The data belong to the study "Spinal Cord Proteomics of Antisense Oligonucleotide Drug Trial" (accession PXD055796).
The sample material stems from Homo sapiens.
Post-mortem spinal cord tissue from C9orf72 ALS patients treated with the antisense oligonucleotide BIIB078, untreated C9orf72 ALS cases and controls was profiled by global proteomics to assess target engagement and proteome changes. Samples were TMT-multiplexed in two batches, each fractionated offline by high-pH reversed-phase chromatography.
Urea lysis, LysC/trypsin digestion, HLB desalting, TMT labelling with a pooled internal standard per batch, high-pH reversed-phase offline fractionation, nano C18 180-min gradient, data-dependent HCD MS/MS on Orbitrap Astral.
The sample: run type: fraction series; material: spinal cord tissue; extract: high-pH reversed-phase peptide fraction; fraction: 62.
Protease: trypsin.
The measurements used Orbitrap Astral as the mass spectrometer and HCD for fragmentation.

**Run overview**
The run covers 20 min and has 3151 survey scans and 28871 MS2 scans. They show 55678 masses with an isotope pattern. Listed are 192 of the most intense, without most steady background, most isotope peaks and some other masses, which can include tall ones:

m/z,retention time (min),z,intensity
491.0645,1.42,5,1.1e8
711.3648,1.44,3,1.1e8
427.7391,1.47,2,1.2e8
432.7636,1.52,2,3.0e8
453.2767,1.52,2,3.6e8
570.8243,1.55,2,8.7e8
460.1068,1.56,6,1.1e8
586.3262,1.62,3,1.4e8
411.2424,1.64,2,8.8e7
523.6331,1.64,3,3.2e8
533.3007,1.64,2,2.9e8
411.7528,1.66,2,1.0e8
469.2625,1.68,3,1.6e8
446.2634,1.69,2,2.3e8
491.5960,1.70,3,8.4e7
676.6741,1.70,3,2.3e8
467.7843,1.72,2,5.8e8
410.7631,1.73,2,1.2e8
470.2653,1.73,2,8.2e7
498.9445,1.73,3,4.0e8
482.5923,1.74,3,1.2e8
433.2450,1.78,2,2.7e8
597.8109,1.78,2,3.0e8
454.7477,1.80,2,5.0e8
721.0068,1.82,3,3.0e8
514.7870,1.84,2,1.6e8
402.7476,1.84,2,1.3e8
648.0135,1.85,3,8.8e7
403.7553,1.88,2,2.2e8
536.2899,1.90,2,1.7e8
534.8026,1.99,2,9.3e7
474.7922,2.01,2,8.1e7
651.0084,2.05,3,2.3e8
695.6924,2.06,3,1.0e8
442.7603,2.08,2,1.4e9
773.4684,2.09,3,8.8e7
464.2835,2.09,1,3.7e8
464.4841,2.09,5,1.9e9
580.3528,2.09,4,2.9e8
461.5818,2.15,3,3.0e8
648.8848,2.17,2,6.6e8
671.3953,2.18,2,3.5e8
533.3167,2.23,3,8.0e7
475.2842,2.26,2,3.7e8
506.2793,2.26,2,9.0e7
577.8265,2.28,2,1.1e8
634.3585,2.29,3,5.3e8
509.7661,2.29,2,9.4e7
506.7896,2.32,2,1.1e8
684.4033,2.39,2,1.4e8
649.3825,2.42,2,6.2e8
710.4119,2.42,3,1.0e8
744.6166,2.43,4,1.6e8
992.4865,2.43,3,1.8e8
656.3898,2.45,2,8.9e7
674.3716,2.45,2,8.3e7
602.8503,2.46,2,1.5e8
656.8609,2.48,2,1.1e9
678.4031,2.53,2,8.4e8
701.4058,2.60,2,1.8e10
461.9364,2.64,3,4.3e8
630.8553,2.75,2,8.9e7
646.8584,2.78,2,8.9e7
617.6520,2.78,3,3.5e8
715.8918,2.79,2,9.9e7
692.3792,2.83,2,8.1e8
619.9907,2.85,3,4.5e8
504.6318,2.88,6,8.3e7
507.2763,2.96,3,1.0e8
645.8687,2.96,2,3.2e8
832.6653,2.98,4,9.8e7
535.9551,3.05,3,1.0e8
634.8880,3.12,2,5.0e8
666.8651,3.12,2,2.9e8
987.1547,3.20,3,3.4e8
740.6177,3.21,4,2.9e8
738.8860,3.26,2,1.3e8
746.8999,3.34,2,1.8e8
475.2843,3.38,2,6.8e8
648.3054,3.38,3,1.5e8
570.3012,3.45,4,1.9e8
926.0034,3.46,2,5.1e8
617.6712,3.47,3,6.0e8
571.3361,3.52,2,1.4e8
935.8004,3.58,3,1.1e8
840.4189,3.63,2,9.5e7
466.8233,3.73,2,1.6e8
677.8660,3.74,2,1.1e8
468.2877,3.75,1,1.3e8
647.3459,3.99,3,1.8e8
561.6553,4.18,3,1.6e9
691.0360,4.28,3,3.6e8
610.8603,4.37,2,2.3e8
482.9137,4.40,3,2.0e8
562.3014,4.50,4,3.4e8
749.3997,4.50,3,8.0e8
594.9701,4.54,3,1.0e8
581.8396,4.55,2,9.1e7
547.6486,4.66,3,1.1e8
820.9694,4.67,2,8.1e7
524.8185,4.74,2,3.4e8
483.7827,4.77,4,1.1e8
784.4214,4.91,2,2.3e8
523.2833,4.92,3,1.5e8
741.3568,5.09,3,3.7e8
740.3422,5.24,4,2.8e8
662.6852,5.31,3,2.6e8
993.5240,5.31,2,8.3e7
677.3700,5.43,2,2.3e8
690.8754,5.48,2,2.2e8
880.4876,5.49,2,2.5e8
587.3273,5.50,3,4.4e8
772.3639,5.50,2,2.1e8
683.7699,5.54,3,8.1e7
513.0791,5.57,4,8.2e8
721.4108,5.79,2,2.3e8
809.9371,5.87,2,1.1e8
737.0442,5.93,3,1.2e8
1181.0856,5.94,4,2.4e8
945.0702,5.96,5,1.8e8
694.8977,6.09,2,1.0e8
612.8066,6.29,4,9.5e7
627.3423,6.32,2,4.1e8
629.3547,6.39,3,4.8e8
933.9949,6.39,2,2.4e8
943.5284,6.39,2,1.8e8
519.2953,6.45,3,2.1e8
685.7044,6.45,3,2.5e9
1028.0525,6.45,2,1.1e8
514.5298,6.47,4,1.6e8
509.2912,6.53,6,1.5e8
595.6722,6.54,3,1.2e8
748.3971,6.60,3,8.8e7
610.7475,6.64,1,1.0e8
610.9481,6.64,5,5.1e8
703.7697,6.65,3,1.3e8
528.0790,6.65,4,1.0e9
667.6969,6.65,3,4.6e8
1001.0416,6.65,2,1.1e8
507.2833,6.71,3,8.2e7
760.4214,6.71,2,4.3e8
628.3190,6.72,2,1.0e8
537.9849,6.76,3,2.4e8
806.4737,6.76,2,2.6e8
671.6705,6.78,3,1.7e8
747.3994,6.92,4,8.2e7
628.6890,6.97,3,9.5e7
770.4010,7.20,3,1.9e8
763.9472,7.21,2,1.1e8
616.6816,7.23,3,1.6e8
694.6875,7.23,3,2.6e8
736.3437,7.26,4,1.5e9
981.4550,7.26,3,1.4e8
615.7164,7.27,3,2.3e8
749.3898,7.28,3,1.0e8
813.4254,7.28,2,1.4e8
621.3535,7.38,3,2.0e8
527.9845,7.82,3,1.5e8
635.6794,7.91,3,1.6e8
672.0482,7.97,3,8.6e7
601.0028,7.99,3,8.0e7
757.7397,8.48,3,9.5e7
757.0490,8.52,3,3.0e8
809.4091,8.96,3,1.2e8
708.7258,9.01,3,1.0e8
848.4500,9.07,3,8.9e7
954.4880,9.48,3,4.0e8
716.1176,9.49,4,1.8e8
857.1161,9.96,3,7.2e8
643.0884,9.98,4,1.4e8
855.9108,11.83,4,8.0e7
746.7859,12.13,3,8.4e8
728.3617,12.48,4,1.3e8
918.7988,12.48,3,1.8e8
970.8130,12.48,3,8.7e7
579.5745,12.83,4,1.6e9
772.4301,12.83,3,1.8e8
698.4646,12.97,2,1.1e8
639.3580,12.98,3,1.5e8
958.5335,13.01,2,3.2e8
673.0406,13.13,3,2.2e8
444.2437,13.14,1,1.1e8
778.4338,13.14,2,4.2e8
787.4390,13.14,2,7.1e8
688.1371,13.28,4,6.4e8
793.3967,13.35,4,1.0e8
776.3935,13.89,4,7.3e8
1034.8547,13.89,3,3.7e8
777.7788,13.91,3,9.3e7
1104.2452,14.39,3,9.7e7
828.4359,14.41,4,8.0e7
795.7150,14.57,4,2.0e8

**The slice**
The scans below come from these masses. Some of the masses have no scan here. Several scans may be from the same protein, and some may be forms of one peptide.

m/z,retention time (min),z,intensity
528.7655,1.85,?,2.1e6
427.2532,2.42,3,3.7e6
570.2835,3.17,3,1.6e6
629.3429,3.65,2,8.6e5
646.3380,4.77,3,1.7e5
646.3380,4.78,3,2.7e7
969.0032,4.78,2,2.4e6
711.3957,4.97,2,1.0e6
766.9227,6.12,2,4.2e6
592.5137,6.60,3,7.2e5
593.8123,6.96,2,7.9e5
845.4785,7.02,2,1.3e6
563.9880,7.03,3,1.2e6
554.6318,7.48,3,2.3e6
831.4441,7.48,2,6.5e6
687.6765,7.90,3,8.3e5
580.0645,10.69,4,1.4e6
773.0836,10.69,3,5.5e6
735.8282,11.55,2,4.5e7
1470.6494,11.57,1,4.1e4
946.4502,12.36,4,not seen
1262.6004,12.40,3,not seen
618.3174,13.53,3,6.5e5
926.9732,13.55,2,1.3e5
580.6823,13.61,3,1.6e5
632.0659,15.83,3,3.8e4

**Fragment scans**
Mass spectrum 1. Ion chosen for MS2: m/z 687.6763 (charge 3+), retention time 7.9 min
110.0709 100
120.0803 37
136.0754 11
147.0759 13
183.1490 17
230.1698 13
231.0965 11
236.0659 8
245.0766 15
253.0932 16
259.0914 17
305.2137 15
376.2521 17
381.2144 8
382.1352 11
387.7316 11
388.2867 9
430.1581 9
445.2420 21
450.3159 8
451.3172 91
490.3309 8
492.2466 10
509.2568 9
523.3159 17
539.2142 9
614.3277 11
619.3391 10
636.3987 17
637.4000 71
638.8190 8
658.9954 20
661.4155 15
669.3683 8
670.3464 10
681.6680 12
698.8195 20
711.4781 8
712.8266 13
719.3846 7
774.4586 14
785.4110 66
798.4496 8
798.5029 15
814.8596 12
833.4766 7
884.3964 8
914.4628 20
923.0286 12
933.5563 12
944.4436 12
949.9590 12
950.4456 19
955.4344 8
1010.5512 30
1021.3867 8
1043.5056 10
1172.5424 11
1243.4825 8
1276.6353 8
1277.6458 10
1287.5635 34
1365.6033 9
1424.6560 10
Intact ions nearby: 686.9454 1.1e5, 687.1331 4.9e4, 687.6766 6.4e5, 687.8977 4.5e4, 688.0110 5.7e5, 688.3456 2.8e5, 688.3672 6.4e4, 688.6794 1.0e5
Explained peaks: 110.0709 Imm-H, 120.0803 Imm-F, 231.0965 int. EE-CO, 245.0766 int. DE, 253.0932 int. DH, 259.0914 int. EE, 305.2137 tag ion, 376.2521 b1, 382.1352 int. EDH, 387.7316 y3 2+, 445.2420 y4 2+, 451.3172 y1, 523.3159 b2, 539.2142 int. FFDE, 637.4000 y2, 638.8190 y7 2+, 681.6680 prec-H2O 3+, 712.8266 b9 2+, 774.4586 y3, 785.4110 b4, 914.4628 b5, 1043.5056 b6, 1172.5424 b7, 1276.6353 y7, 1277.6458 y7 isotope, 1287.5635 b8, 1424.6560 b9
Candidate sequences:
1. [TMTpro]-AFFDEEEDHWK[TMTpro] (confidence 99%)

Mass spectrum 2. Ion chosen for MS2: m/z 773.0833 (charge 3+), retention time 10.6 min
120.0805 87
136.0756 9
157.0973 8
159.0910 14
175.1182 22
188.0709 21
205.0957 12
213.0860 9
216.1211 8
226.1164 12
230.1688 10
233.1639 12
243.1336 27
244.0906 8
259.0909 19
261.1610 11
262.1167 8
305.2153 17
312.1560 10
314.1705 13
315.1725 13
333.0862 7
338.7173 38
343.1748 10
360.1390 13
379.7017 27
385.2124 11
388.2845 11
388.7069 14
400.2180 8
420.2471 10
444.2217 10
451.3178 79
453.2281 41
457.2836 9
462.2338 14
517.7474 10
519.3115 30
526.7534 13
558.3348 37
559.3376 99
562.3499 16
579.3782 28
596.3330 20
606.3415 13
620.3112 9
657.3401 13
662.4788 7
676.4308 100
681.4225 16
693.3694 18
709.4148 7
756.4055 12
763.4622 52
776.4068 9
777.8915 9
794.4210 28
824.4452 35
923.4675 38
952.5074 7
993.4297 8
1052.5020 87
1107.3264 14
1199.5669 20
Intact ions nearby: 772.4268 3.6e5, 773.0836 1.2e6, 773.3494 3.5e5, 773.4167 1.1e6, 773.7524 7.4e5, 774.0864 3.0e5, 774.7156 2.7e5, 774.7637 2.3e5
Explained peaks: 120.0805 Imm-F, 226.1164 int. PQ, 233.1639 int. FL-CO, 243.1336 int. LE, 259.0909 int. EE, 261.1610 int. FL, 305.2153 tag ion, 338.7173 y3 2+, 360.1390 int. TEE, 420.2471 b1, 451.3178 y1, 519.3115 b2, 562.3499 y2-NH3, 579.3782 y2, 606.3415 b3, 676.4308 y3, 693.3694 b4, 763.4622 y4, 776.4068 b5-H2O, 794.4210 b5, 923.4675 b6, 1052.5020 b7, 1199.5669 b8
Candidate sequences:
1. [TMTpro]-DVSSTEEFLELSPQK[TMTpro] (confidence 99%)

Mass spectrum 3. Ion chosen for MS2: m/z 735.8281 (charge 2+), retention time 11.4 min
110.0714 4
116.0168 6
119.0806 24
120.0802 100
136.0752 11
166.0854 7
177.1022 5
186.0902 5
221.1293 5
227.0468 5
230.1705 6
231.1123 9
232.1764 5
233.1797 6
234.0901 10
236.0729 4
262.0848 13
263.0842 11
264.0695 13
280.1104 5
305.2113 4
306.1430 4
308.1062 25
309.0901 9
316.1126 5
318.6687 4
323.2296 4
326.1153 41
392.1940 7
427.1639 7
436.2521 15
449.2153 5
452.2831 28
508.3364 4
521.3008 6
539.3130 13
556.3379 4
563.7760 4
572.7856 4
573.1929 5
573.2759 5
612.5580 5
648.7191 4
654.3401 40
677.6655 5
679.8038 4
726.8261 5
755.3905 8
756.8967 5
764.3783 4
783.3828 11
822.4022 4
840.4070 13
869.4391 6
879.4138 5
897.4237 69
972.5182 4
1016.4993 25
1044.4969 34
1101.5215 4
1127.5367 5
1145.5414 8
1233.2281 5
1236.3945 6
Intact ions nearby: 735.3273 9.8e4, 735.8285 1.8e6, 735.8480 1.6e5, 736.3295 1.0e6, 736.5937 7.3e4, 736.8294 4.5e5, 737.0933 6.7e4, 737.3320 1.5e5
Explained peaks: 120.0802 Imm-F, 166.0854 y1, 234.0901 int. TC[Carbamidomethyl]-CO, 262.0848 int. TC[Carbamidomethyl], 305.2113 tag ion, 306.1430 int. GFT, 308.1062 y2-H2O, 326.1153 y2, 427.1639 y3, 452.2831 b1, 521.3008 b2-H2O, 539.3130 b2, 654.3401 b3, 726.8261 prec-H2O 2+, 755.3905 a4, 783.3828 b4, 822.4022 b5-H2O, 840.4070 b5, 879.4138 b6-H2O, 897.4237 b6, 1016.4993 a7, 1044.4969 b7, 1127.5367 b8-H2O, 1145.5414 b8
Candidate sequences:
1. [TMTpro]-FSDEGGFTC[Carbamidomethyl]F (confidence 99%)

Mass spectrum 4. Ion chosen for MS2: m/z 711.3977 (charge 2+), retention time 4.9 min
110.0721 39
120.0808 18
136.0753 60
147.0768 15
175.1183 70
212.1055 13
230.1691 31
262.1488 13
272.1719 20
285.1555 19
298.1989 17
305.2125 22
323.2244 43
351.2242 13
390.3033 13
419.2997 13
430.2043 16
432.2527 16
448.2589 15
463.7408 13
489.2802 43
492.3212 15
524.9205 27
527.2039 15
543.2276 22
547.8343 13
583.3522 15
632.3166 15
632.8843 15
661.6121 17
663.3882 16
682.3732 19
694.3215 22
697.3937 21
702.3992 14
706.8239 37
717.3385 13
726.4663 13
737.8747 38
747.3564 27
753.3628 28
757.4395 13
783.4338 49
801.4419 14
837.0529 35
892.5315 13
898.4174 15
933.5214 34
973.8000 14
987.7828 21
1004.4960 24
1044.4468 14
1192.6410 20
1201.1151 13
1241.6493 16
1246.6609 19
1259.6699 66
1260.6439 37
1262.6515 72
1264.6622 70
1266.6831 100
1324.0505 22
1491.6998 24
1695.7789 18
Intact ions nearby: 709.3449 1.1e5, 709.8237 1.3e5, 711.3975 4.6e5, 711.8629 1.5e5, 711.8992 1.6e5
Explained peaks: 175.1183 y1, 262.1488 y2, 305.2125 tag ion, 390.3033 a1, 489.2802 y4, 702.3992 prec-H2O 2+, 747.3564 y6, 933.5214 b6, 1004.4960 y9
Candidate sequences:
1. [TMTpro]-LSGIEEQVSR (confidence 65%)

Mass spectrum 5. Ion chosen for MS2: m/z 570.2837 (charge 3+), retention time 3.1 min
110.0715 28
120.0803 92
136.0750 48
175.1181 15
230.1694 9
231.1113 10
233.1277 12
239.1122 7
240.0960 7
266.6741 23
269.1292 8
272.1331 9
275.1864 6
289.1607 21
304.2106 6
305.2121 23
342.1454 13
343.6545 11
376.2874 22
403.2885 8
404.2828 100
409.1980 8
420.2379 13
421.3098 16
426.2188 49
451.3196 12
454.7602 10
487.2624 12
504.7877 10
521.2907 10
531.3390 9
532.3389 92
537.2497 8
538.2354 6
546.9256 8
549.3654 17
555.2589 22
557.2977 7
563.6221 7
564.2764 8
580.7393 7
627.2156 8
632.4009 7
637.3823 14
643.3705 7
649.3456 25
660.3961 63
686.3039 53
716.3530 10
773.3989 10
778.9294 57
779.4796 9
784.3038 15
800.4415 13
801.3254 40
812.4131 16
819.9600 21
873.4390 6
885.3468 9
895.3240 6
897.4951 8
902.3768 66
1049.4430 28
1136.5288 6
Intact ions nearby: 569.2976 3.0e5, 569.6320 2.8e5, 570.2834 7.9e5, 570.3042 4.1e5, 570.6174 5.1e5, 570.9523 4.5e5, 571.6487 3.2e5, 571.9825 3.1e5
Explained peaks: 110.0715 Imm-H, 120.0803 Imm-F, 175.1181 y1, 269.1292 y4-H2O 2+, 272.1331 y2-NH3, 289.1607 y2, 305.2121 tag ion, 343.6545 y5 2+, 376.2874 a1, 404.2828 b1, 426.2188 y3, 532.3389 b2, 537.2497 y4-H2O, 538.2354 y4-NH3, 555.2589 y4, 564.2764 prec-H2O 3+, 580.7393 y9-NH3 2+, 632.4009 a3, 643.3705 b3-NH3, 660.3961 b3, 686.3039 y5, 784.3038 y6-NH3, 801.3254 y6, 885.3468 y7-NH3, 902.3768 y7, 1049.4430 y8
Candidate sequences:
1. [TMTpro]-VQQFTDMEHNR (confidence 99%)

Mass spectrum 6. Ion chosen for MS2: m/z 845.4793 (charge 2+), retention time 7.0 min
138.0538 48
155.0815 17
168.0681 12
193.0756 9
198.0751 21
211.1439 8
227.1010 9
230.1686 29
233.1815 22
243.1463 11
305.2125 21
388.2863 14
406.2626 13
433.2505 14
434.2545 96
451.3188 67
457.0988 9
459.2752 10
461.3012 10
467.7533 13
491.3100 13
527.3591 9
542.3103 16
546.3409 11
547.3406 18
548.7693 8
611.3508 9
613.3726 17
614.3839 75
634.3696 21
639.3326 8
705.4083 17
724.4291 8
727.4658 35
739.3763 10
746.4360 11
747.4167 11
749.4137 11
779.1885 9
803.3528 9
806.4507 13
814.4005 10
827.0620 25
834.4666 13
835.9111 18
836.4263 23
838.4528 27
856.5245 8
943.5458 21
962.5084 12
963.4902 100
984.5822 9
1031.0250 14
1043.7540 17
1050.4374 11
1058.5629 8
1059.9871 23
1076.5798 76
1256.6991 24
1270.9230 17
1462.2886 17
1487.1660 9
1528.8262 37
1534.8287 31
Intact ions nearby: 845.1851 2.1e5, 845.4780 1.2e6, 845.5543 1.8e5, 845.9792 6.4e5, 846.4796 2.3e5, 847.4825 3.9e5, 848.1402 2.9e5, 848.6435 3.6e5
Explained peaks: 305.2125 tag ion, 406.2626 a1, 434.2545 b1, 451.3188 y1, 547.3406 b2, 614.3839 y2, 634.3696 b3, 705.4083 b4, 727.4658 y3, 806.4507 a5, 834.4666 b5, 856.5245 y4, 963.4902 b6, 1058.5629 b7-H2O, 1076.5798 b7, 1256.6991 y8
Candidate sequences:
1. [TMTpro]-ELSAEELYK[TMTpro] (confidence 99%)

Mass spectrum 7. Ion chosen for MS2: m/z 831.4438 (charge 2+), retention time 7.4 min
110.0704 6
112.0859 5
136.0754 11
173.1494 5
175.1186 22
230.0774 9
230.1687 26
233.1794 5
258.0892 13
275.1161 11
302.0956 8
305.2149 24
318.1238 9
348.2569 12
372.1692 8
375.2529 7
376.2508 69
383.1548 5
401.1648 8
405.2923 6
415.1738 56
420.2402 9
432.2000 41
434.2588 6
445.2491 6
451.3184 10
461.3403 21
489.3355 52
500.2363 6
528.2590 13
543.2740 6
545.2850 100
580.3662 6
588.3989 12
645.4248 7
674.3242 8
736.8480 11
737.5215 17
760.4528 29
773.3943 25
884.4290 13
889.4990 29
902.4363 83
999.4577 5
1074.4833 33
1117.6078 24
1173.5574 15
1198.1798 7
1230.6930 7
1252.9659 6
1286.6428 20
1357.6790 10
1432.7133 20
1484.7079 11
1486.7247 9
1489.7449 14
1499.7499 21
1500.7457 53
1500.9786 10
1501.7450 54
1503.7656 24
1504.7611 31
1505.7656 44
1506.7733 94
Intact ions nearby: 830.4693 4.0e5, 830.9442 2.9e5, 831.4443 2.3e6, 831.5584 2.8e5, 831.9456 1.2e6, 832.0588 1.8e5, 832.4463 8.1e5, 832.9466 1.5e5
Explained peaks: 112.0859 Imm-R-NH3, 175.1186 y1, 258.0892 int. PC[Carbamidomethyl], 302.0956 int. GDE, 305.2149 tag ion, 318.1238 y2-NH3, 348.2569 a1, 376.2508 b1, 401.1648 int. VGDE, 415.1738 y3-NH3, 432.2000 y3, 461.3403 a2, 489.3355 b2, 500.2363 y8-H2O 2+, 528.2590 y4-NH3, 545.2850 y4, 588.3989 b3, 645.4248 b4, 674.3242 y5, 760.4528 b5, 773.3943 y6, 884.4290 y7-H2O, 889.4990 b6, 902.4363 y7, 999.4577 y8-H2O, 1074.4833 y9, 1117.6078 b8, 1173.5574 y10, 1230.6930 b9, 1286.6428 y11
Candidate sequences:
1. [TMTpro]-ALVGDEVELPC[Carbamidomethyl]R (confidence 99%)

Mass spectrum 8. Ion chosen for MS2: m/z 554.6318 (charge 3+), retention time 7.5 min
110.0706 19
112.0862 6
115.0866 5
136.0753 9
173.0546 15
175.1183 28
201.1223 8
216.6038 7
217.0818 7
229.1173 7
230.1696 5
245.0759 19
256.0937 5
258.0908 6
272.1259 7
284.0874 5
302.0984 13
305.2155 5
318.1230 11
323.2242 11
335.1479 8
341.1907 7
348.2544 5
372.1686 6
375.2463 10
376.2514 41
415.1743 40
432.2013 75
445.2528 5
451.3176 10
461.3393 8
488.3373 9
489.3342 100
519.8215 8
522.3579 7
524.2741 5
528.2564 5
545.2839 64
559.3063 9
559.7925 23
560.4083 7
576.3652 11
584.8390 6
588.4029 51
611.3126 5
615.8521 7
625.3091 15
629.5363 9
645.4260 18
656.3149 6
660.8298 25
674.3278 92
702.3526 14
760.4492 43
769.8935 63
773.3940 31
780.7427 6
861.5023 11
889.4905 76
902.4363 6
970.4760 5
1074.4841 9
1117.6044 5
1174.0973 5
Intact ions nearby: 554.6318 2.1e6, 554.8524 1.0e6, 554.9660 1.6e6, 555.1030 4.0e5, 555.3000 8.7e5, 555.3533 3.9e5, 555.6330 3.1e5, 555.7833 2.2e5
The same neutral mass as scan 7, in a different charge state and at about the same time. Shared peaks include scan 7's b8, y1, y3, y4, y5, y6, y7 and y9.
Explained peaks: 112.0862 Imm-R-NH3, 173.0546 int. GD, 175.1183 y1, 201.1223 int. EV-CO, 216.6038 y3 2+, 217.0818 int. DE-CO, 229.1173 int. EV, 245.0759 int. DE, 258.0908 int. PC[Carbamidomethyl], 284.0874 int. GDE-H2O, 302.0984 int. GDE, 305.2155 tag ion, 318.1230 y2-NH3, 335.1479 y2, 348.2544 a1, 376.2514 b1, 415.1743 y3-NH3, 432.2013 y3, 461.3393 a2, 489.3342 b2, 528.2564 y4-NH3, 545.2839 y4, 560.4083 a3, 588.4029 b3, 645.4260 b4, 656.3149 y5-H2O, 674.3278 y5, 760.4492 b5, 773.3940 y6, 861.5023 a6, 889.4905 b6, 902.4363 y7, 1074.4841 y9, 1117.6044 b8
Candidate sequences:
1. [TMTpro]-ALVGDEVELPC[Carbamidomethyl]R (confidence 99%)

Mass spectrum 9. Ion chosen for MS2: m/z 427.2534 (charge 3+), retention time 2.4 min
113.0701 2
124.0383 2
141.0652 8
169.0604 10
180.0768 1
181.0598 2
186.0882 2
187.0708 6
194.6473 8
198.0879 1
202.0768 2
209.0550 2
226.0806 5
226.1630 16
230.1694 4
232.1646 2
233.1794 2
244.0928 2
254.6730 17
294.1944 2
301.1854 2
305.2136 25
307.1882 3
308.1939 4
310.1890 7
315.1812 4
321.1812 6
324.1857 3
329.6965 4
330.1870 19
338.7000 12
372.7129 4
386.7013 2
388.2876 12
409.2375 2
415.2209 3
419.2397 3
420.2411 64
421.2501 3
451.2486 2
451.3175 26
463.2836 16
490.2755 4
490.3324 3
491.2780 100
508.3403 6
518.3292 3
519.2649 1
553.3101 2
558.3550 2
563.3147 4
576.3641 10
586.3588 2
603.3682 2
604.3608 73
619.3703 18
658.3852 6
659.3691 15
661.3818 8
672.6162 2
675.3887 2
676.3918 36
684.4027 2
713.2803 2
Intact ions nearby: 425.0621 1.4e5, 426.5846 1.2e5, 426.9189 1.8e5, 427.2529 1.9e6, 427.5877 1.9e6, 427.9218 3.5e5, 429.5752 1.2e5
Explained peaks: 141.0652 int. GE[Dehydrated]-CO, 169.0604 int. GE[Dehydrated], 226.0806 int. GE[Dehydrated]G, 226.1630 y1 2+, 254.6730 y2 2+, 301.1854 y3-H2O 2+, 305.2136 tag ion, 310.1890 y3 2+, 329.6965 y4-H2O 2+, 330.1870 y4-NH3 2+, 338.7000 y4 2+, 420.2411 b1, 421.2501 prec-H2O 3+, 451.3175 y1, 463.2836 a2, 490.3324 y2-H2O, 491.2780 b2, 508.3403 y2, 576.3641 a3, 604.3608 b3, 619.3703 y3, 658.3852 y4-H2O, 659.3691 y4-NH3, 661.3818 b4, 676.3918 y4
Candidate sequences:
1. [TMTpro]-DAIGE[Dehydrated]GK[TMTpro] (confidence 90%)

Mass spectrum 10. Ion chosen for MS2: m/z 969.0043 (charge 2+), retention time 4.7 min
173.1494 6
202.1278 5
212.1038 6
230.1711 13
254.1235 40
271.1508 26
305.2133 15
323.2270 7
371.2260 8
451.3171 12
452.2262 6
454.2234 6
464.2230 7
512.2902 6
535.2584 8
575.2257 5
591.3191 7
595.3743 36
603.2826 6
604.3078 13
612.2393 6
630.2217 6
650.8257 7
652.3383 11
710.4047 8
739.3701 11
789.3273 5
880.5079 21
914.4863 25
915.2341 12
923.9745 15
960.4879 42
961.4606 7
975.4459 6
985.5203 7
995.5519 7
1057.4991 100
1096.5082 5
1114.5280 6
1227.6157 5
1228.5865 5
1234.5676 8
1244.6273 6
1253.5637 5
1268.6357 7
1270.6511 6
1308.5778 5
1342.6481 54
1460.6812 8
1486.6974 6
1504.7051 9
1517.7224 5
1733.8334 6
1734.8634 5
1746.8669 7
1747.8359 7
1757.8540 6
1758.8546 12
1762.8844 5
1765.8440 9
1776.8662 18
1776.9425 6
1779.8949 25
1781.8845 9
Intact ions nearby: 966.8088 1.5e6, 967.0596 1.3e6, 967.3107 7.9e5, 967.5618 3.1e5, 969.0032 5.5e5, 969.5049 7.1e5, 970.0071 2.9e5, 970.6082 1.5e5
Explained peaks: 254.1235 b2-NH3, 271.1508 b2, 305.2133 tag ion, 451.3171 y1, 452.2262 b4-NH3, 591.3191 y8 2+, 595.3743 y3, 652.3383 b6-NH3, 710.4047 y4, 739.3701 b7-NH3, 880.5079 y6, 960.4879 prec-NH3 2+, 995.5519 y7, 1057.4991 b9, 1096.5082 b10-H2O, 1114.5280 b10, 1227.6157 b11, 1268.6357 y9, 1342.6481 b12, 1486.6974 b14
Candidate sequences:
1. NRPTSISWDGLDSGK[TMTpro] (confidence 99%)

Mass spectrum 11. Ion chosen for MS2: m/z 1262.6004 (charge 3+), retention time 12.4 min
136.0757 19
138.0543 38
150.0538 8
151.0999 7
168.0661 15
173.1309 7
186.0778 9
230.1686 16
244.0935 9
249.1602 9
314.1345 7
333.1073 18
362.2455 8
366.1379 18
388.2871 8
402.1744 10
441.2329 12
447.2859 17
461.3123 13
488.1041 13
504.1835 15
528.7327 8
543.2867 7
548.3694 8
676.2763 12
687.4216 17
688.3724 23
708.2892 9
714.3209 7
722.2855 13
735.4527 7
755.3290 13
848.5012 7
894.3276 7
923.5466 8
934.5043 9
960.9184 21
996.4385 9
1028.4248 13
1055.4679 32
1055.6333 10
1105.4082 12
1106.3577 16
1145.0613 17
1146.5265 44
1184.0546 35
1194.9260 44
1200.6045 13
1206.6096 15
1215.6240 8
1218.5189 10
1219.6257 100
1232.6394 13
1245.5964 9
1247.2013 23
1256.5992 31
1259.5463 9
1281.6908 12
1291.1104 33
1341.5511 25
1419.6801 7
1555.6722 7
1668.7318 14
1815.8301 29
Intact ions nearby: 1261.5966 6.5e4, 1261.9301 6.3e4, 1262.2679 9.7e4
Explained peaks: 136.0757 Imm-Y, 447.2859 b2, 923.5466 b6-H2O, 1206.6096 y8, 1668.7318 y26 2+
Candidate sequences:
1. [TMTpro]-AAFFVTLDETEEGYRSEDPDTSMDSYAK[TMTpro] selected as M+3 (confidence 50%)

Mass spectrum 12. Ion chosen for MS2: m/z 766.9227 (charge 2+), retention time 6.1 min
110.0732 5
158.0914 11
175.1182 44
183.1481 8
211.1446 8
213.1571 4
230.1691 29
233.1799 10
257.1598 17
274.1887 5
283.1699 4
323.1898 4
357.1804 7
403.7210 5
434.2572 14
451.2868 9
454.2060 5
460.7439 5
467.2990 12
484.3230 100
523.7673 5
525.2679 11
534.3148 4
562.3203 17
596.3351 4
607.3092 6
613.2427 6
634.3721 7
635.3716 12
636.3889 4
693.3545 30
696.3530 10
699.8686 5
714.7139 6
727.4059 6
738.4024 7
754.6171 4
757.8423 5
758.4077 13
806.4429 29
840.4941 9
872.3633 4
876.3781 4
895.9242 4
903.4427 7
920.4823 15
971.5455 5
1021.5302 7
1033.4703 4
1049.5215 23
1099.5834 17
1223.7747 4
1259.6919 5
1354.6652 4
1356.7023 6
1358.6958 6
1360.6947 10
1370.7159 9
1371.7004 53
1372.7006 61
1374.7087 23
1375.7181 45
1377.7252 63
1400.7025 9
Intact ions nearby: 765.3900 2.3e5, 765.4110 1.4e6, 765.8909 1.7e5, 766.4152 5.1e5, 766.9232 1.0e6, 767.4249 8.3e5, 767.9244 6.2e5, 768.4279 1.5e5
Explained peaks: 158.0914 y1-NH3, 175.1182 y1, 183.1481 int. PL-CO, 211.1446 int. PL, 257.1598 y2-NH3, 274.1887 y2, 434.2572 b1, 467.2990 y4-NH3, 484.3230 y4, 534.3148 a2, 562.3203 b2, 596.3351 y5-NH3, 693.3545 b3, 727.4059 y6, 758.4077 prec-NH3 2+, 806.4429 b4, 840.4941 y7, 903.4427 b5-NH3, 920.4823 b5, 971.5455 y8, 1021.5302 a6, 1049.5215 b6, 1099.5834 y9
Candidate sequences:
1. [TMTpro]-EQMLNEPLVR (confidence 99%)

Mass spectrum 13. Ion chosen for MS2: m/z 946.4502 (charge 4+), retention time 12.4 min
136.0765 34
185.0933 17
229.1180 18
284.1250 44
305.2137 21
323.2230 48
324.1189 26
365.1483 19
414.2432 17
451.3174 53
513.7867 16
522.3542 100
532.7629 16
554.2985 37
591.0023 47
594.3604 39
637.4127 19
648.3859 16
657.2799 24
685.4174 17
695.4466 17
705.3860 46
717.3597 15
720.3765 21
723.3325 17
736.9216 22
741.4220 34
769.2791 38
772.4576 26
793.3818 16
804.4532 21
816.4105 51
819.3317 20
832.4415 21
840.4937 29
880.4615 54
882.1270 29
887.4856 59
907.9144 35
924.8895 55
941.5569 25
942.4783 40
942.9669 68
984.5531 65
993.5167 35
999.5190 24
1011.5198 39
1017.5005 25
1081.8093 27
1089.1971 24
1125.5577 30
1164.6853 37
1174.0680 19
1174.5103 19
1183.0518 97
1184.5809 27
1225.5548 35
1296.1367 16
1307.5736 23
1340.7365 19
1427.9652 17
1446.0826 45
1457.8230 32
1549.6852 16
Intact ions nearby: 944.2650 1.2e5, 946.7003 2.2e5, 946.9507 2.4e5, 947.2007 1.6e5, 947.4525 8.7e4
Explained peaks: 136.0765 Imm-Y, 305.2137 tag ion, 451.3174 y1, 522.3542 y2, 594.3604 b3, 685.4174 y3, 741.4220 b4, 772.4576 y4, 840.4937 b5, 887.4856 y5, 941.5569 b6, 1017.5005 b15 2+, 1125.5577 b17 2+, 1174.0680 b18-H2O 2+, 1183.0518 b18 2+, 1307.5736 y20 2+, 1549.6852 b25 2+
Candidate sequences:
1. [TMTpro]-AAFFVTLDETEEGYRSEDPDTSMDSYAK[TMTpro] (confidence 90%)

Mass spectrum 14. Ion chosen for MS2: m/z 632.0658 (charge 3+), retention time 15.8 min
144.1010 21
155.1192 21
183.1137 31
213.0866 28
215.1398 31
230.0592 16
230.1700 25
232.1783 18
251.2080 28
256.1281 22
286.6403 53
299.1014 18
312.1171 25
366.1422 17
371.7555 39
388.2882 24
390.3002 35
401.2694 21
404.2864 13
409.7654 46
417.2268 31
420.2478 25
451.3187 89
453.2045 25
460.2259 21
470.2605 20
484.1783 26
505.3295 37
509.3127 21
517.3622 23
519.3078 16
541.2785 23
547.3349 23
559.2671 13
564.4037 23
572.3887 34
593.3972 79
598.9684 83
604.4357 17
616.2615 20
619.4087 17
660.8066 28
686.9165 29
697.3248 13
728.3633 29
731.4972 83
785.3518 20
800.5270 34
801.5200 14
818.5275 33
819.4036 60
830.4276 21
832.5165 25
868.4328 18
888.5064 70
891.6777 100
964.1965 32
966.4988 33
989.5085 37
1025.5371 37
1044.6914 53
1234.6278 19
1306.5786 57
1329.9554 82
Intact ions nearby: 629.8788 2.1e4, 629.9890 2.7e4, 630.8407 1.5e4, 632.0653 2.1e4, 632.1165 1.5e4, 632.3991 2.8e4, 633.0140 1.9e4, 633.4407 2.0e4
Explained peaks: 451.3187 y1, 505.3295 b2, 593.3972 y3, 686.9165 y10-NH3 2+, 731.4972 b4, 818.5275 b5, 1044.6914 b7
Candidate sequences:
1. [TMTpro]-SIILSILEQAAK[TMTpro] (confidence 99%)

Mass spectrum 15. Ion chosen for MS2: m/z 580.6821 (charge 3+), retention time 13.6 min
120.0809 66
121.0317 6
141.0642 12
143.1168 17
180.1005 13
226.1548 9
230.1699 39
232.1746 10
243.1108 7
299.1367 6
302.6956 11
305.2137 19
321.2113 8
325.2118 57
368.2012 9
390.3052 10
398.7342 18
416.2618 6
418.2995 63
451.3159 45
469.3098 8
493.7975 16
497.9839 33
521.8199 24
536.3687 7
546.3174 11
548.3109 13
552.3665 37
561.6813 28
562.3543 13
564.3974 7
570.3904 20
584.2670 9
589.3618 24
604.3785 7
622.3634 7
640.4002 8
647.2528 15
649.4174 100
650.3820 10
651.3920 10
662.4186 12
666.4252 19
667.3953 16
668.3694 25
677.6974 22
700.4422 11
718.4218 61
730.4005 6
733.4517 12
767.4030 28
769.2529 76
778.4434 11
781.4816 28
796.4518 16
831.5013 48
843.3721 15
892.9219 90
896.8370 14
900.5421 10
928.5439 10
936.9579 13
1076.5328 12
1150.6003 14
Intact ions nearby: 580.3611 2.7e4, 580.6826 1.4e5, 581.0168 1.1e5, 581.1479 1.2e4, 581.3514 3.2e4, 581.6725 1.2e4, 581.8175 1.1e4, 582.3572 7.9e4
Explained peaks: 305.2137 tag ion, 325.2118 y3 2+, 390.3052 a1, 398.7342 y4 2+, 418.2995 b1, 451.3159 y1, 552.3665 y2, 604.3785 b2, 649.4174 y3, 718.4218 b3, 778.4434 y4-H2O, 796.4518 y4, 831.5013 b4
Candidate sequences:
1. [TMTpro]-LWNLLM[Oxidation]PTK[TMTpro] (confidence 99%)

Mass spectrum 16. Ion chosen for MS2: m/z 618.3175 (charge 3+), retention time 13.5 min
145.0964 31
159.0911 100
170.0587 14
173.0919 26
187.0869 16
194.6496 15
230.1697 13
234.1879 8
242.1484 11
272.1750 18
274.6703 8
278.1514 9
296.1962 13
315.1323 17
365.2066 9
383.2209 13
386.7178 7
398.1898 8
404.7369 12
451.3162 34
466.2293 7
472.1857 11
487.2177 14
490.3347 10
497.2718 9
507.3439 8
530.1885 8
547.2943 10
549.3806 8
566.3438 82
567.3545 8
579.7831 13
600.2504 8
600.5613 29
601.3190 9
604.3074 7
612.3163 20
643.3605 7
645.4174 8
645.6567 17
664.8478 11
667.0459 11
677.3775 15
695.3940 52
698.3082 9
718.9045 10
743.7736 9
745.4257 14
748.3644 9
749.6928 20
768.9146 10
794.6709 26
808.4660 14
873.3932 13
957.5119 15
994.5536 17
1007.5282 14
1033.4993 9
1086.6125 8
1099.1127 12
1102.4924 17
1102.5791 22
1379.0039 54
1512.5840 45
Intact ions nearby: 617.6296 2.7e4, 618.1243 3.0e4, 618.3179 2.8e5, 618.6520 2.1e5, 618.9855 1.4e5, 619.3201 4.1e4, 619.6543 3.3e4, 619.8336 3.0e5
Explained peaks: 145.0964 a2, 159.0911 Imm-W, 173.0919 b2, 274.6703 y2-H2O 2+, 404.7369 y4 2+, 451.3162 y1, 530.1885 b5-NH3, 566.3438 y2, 600.2504 b6-H2O, 612.3163 prec-H2O 3+, 677.3775 y3-H2O, 695.3940 y3, 808.4660 y4, 994.5536 y5
Candidate sequences:
1. TAMDQALQWLEDK[TMTpro] (confidence 99%)

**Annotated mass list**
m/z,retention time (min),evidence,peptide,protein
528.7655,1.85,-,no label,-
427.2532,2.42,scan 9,[TMTpro]-DAIGE[Dehydrated]GK[TMTpro],MOG
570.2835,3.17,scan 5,[TMTpro]-VQQFTDMEHNR,FASN
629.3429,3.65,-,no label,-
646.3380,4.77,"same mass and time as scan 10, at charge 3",NRPTSISWDGLDSGK[TMTpro],PEBP1
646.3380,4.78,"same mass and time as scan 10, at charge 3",NRPTSISWDGLDSGK[TMTpro],PEBP1
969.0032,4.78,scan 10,NRPTSISWDGLDSGK[TMTpro],PEBP1
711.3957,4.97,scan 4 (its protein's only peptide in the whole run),[TMTpro]-LSGIEEQVSR (uncertain),"COPS7A, if the peptide is right (rests on one peptide)"
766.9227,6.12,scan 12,[TMTpro]-EQMLNEPLVR,GAN
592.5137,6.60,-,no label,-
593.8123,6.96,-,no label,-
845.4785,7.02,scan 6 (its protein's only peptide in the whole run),[TMTpro]-ELSAEELYK[TMTpro],EIF4G3 (rests on one peptide)
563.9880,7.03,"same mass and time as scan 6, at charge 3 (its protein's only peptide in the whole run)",[TMTpro]-ELSAEELYK[TMTpro],EIF4G3 (rests on one peptide)
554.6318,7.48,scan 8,[TMTpro]-ALVGDEVELPC[Carbamidomethyl]R,MOG
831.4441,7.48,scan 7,[TMTpro]-ALVGDEVELPC[Carbamidomethyl]R,MOG
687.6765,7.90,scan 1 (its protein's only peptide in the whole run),[TMTpro]-AFFDEEEDHWK[TMTpro],KIF3B (rests on one peptide)
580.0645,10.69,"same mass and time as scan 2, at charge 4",[TMTpro]-DVSSTEEFLELSPQK[TMTpro],GAN
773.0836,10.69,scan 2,[TMTpro]-DVSSTEEFLELSPQK[TMTpro],GAN
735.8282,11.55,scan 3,[TMTpro]-FSDEGGFTC[Carbamidomethyl]F,MOG
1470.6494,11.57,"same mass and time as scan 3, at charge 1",[TMTpro]-FSDEGGFTC[Carbamidomethyl]F,MOG
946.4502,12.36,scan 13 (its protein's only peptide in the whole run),[TMTpro]-AAFFVTLDETEEGYRSEDPDTSMDSYAK[TMTpro],CPT1A (rests on one peptide)
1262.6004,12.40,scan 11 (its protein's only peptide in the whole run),[TMTpro]-AAFFVTLDETEEGYRSEDPDTSMDSYAK[TMTpro] selected as M+3 (uncertain),"CPT1A, if the peptide is right (rests on one peptide)"
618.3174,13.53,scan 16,TAMDQALQWLEDK[TMTpro],GSTT2B (or a close relative)
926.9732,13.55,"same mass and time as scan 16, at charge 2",TAMDQALQWLEDK[TMTpro],GSTT2B (or a close relative)
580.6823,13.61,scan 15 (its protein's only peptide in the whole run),[TMTpro]-LWNLLM[Oxidation]PTK[TMTpro],ELMOD2 (rests on one peptide)
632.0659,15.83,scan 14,[TMTpro]-SIILSILEQAAK[TMTpro],GSTT2B (or a close relative)

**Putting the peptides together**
- Scans 2 and 12: 2 peptides of Gigaxonin (GAN, Q9H2C0). These scans cover residues 163-177 and 233-242 of its 597 residues.
- Scans 3, 7, 8 and 9: 3 peptides of Myelin-oligodendrocyte glycoprotein (MOG, Q16653). These scans cover residues 43-54, 103-109 and 119-128 of its 247 residues.
- Scans 14 and 16: 2 peptides of Glutathione S-transferase theta-2B (GSTT2B, P0CG30). These scans cover residues 137-149 and 211-222 of its 244 residues. Each could also come from a close relative.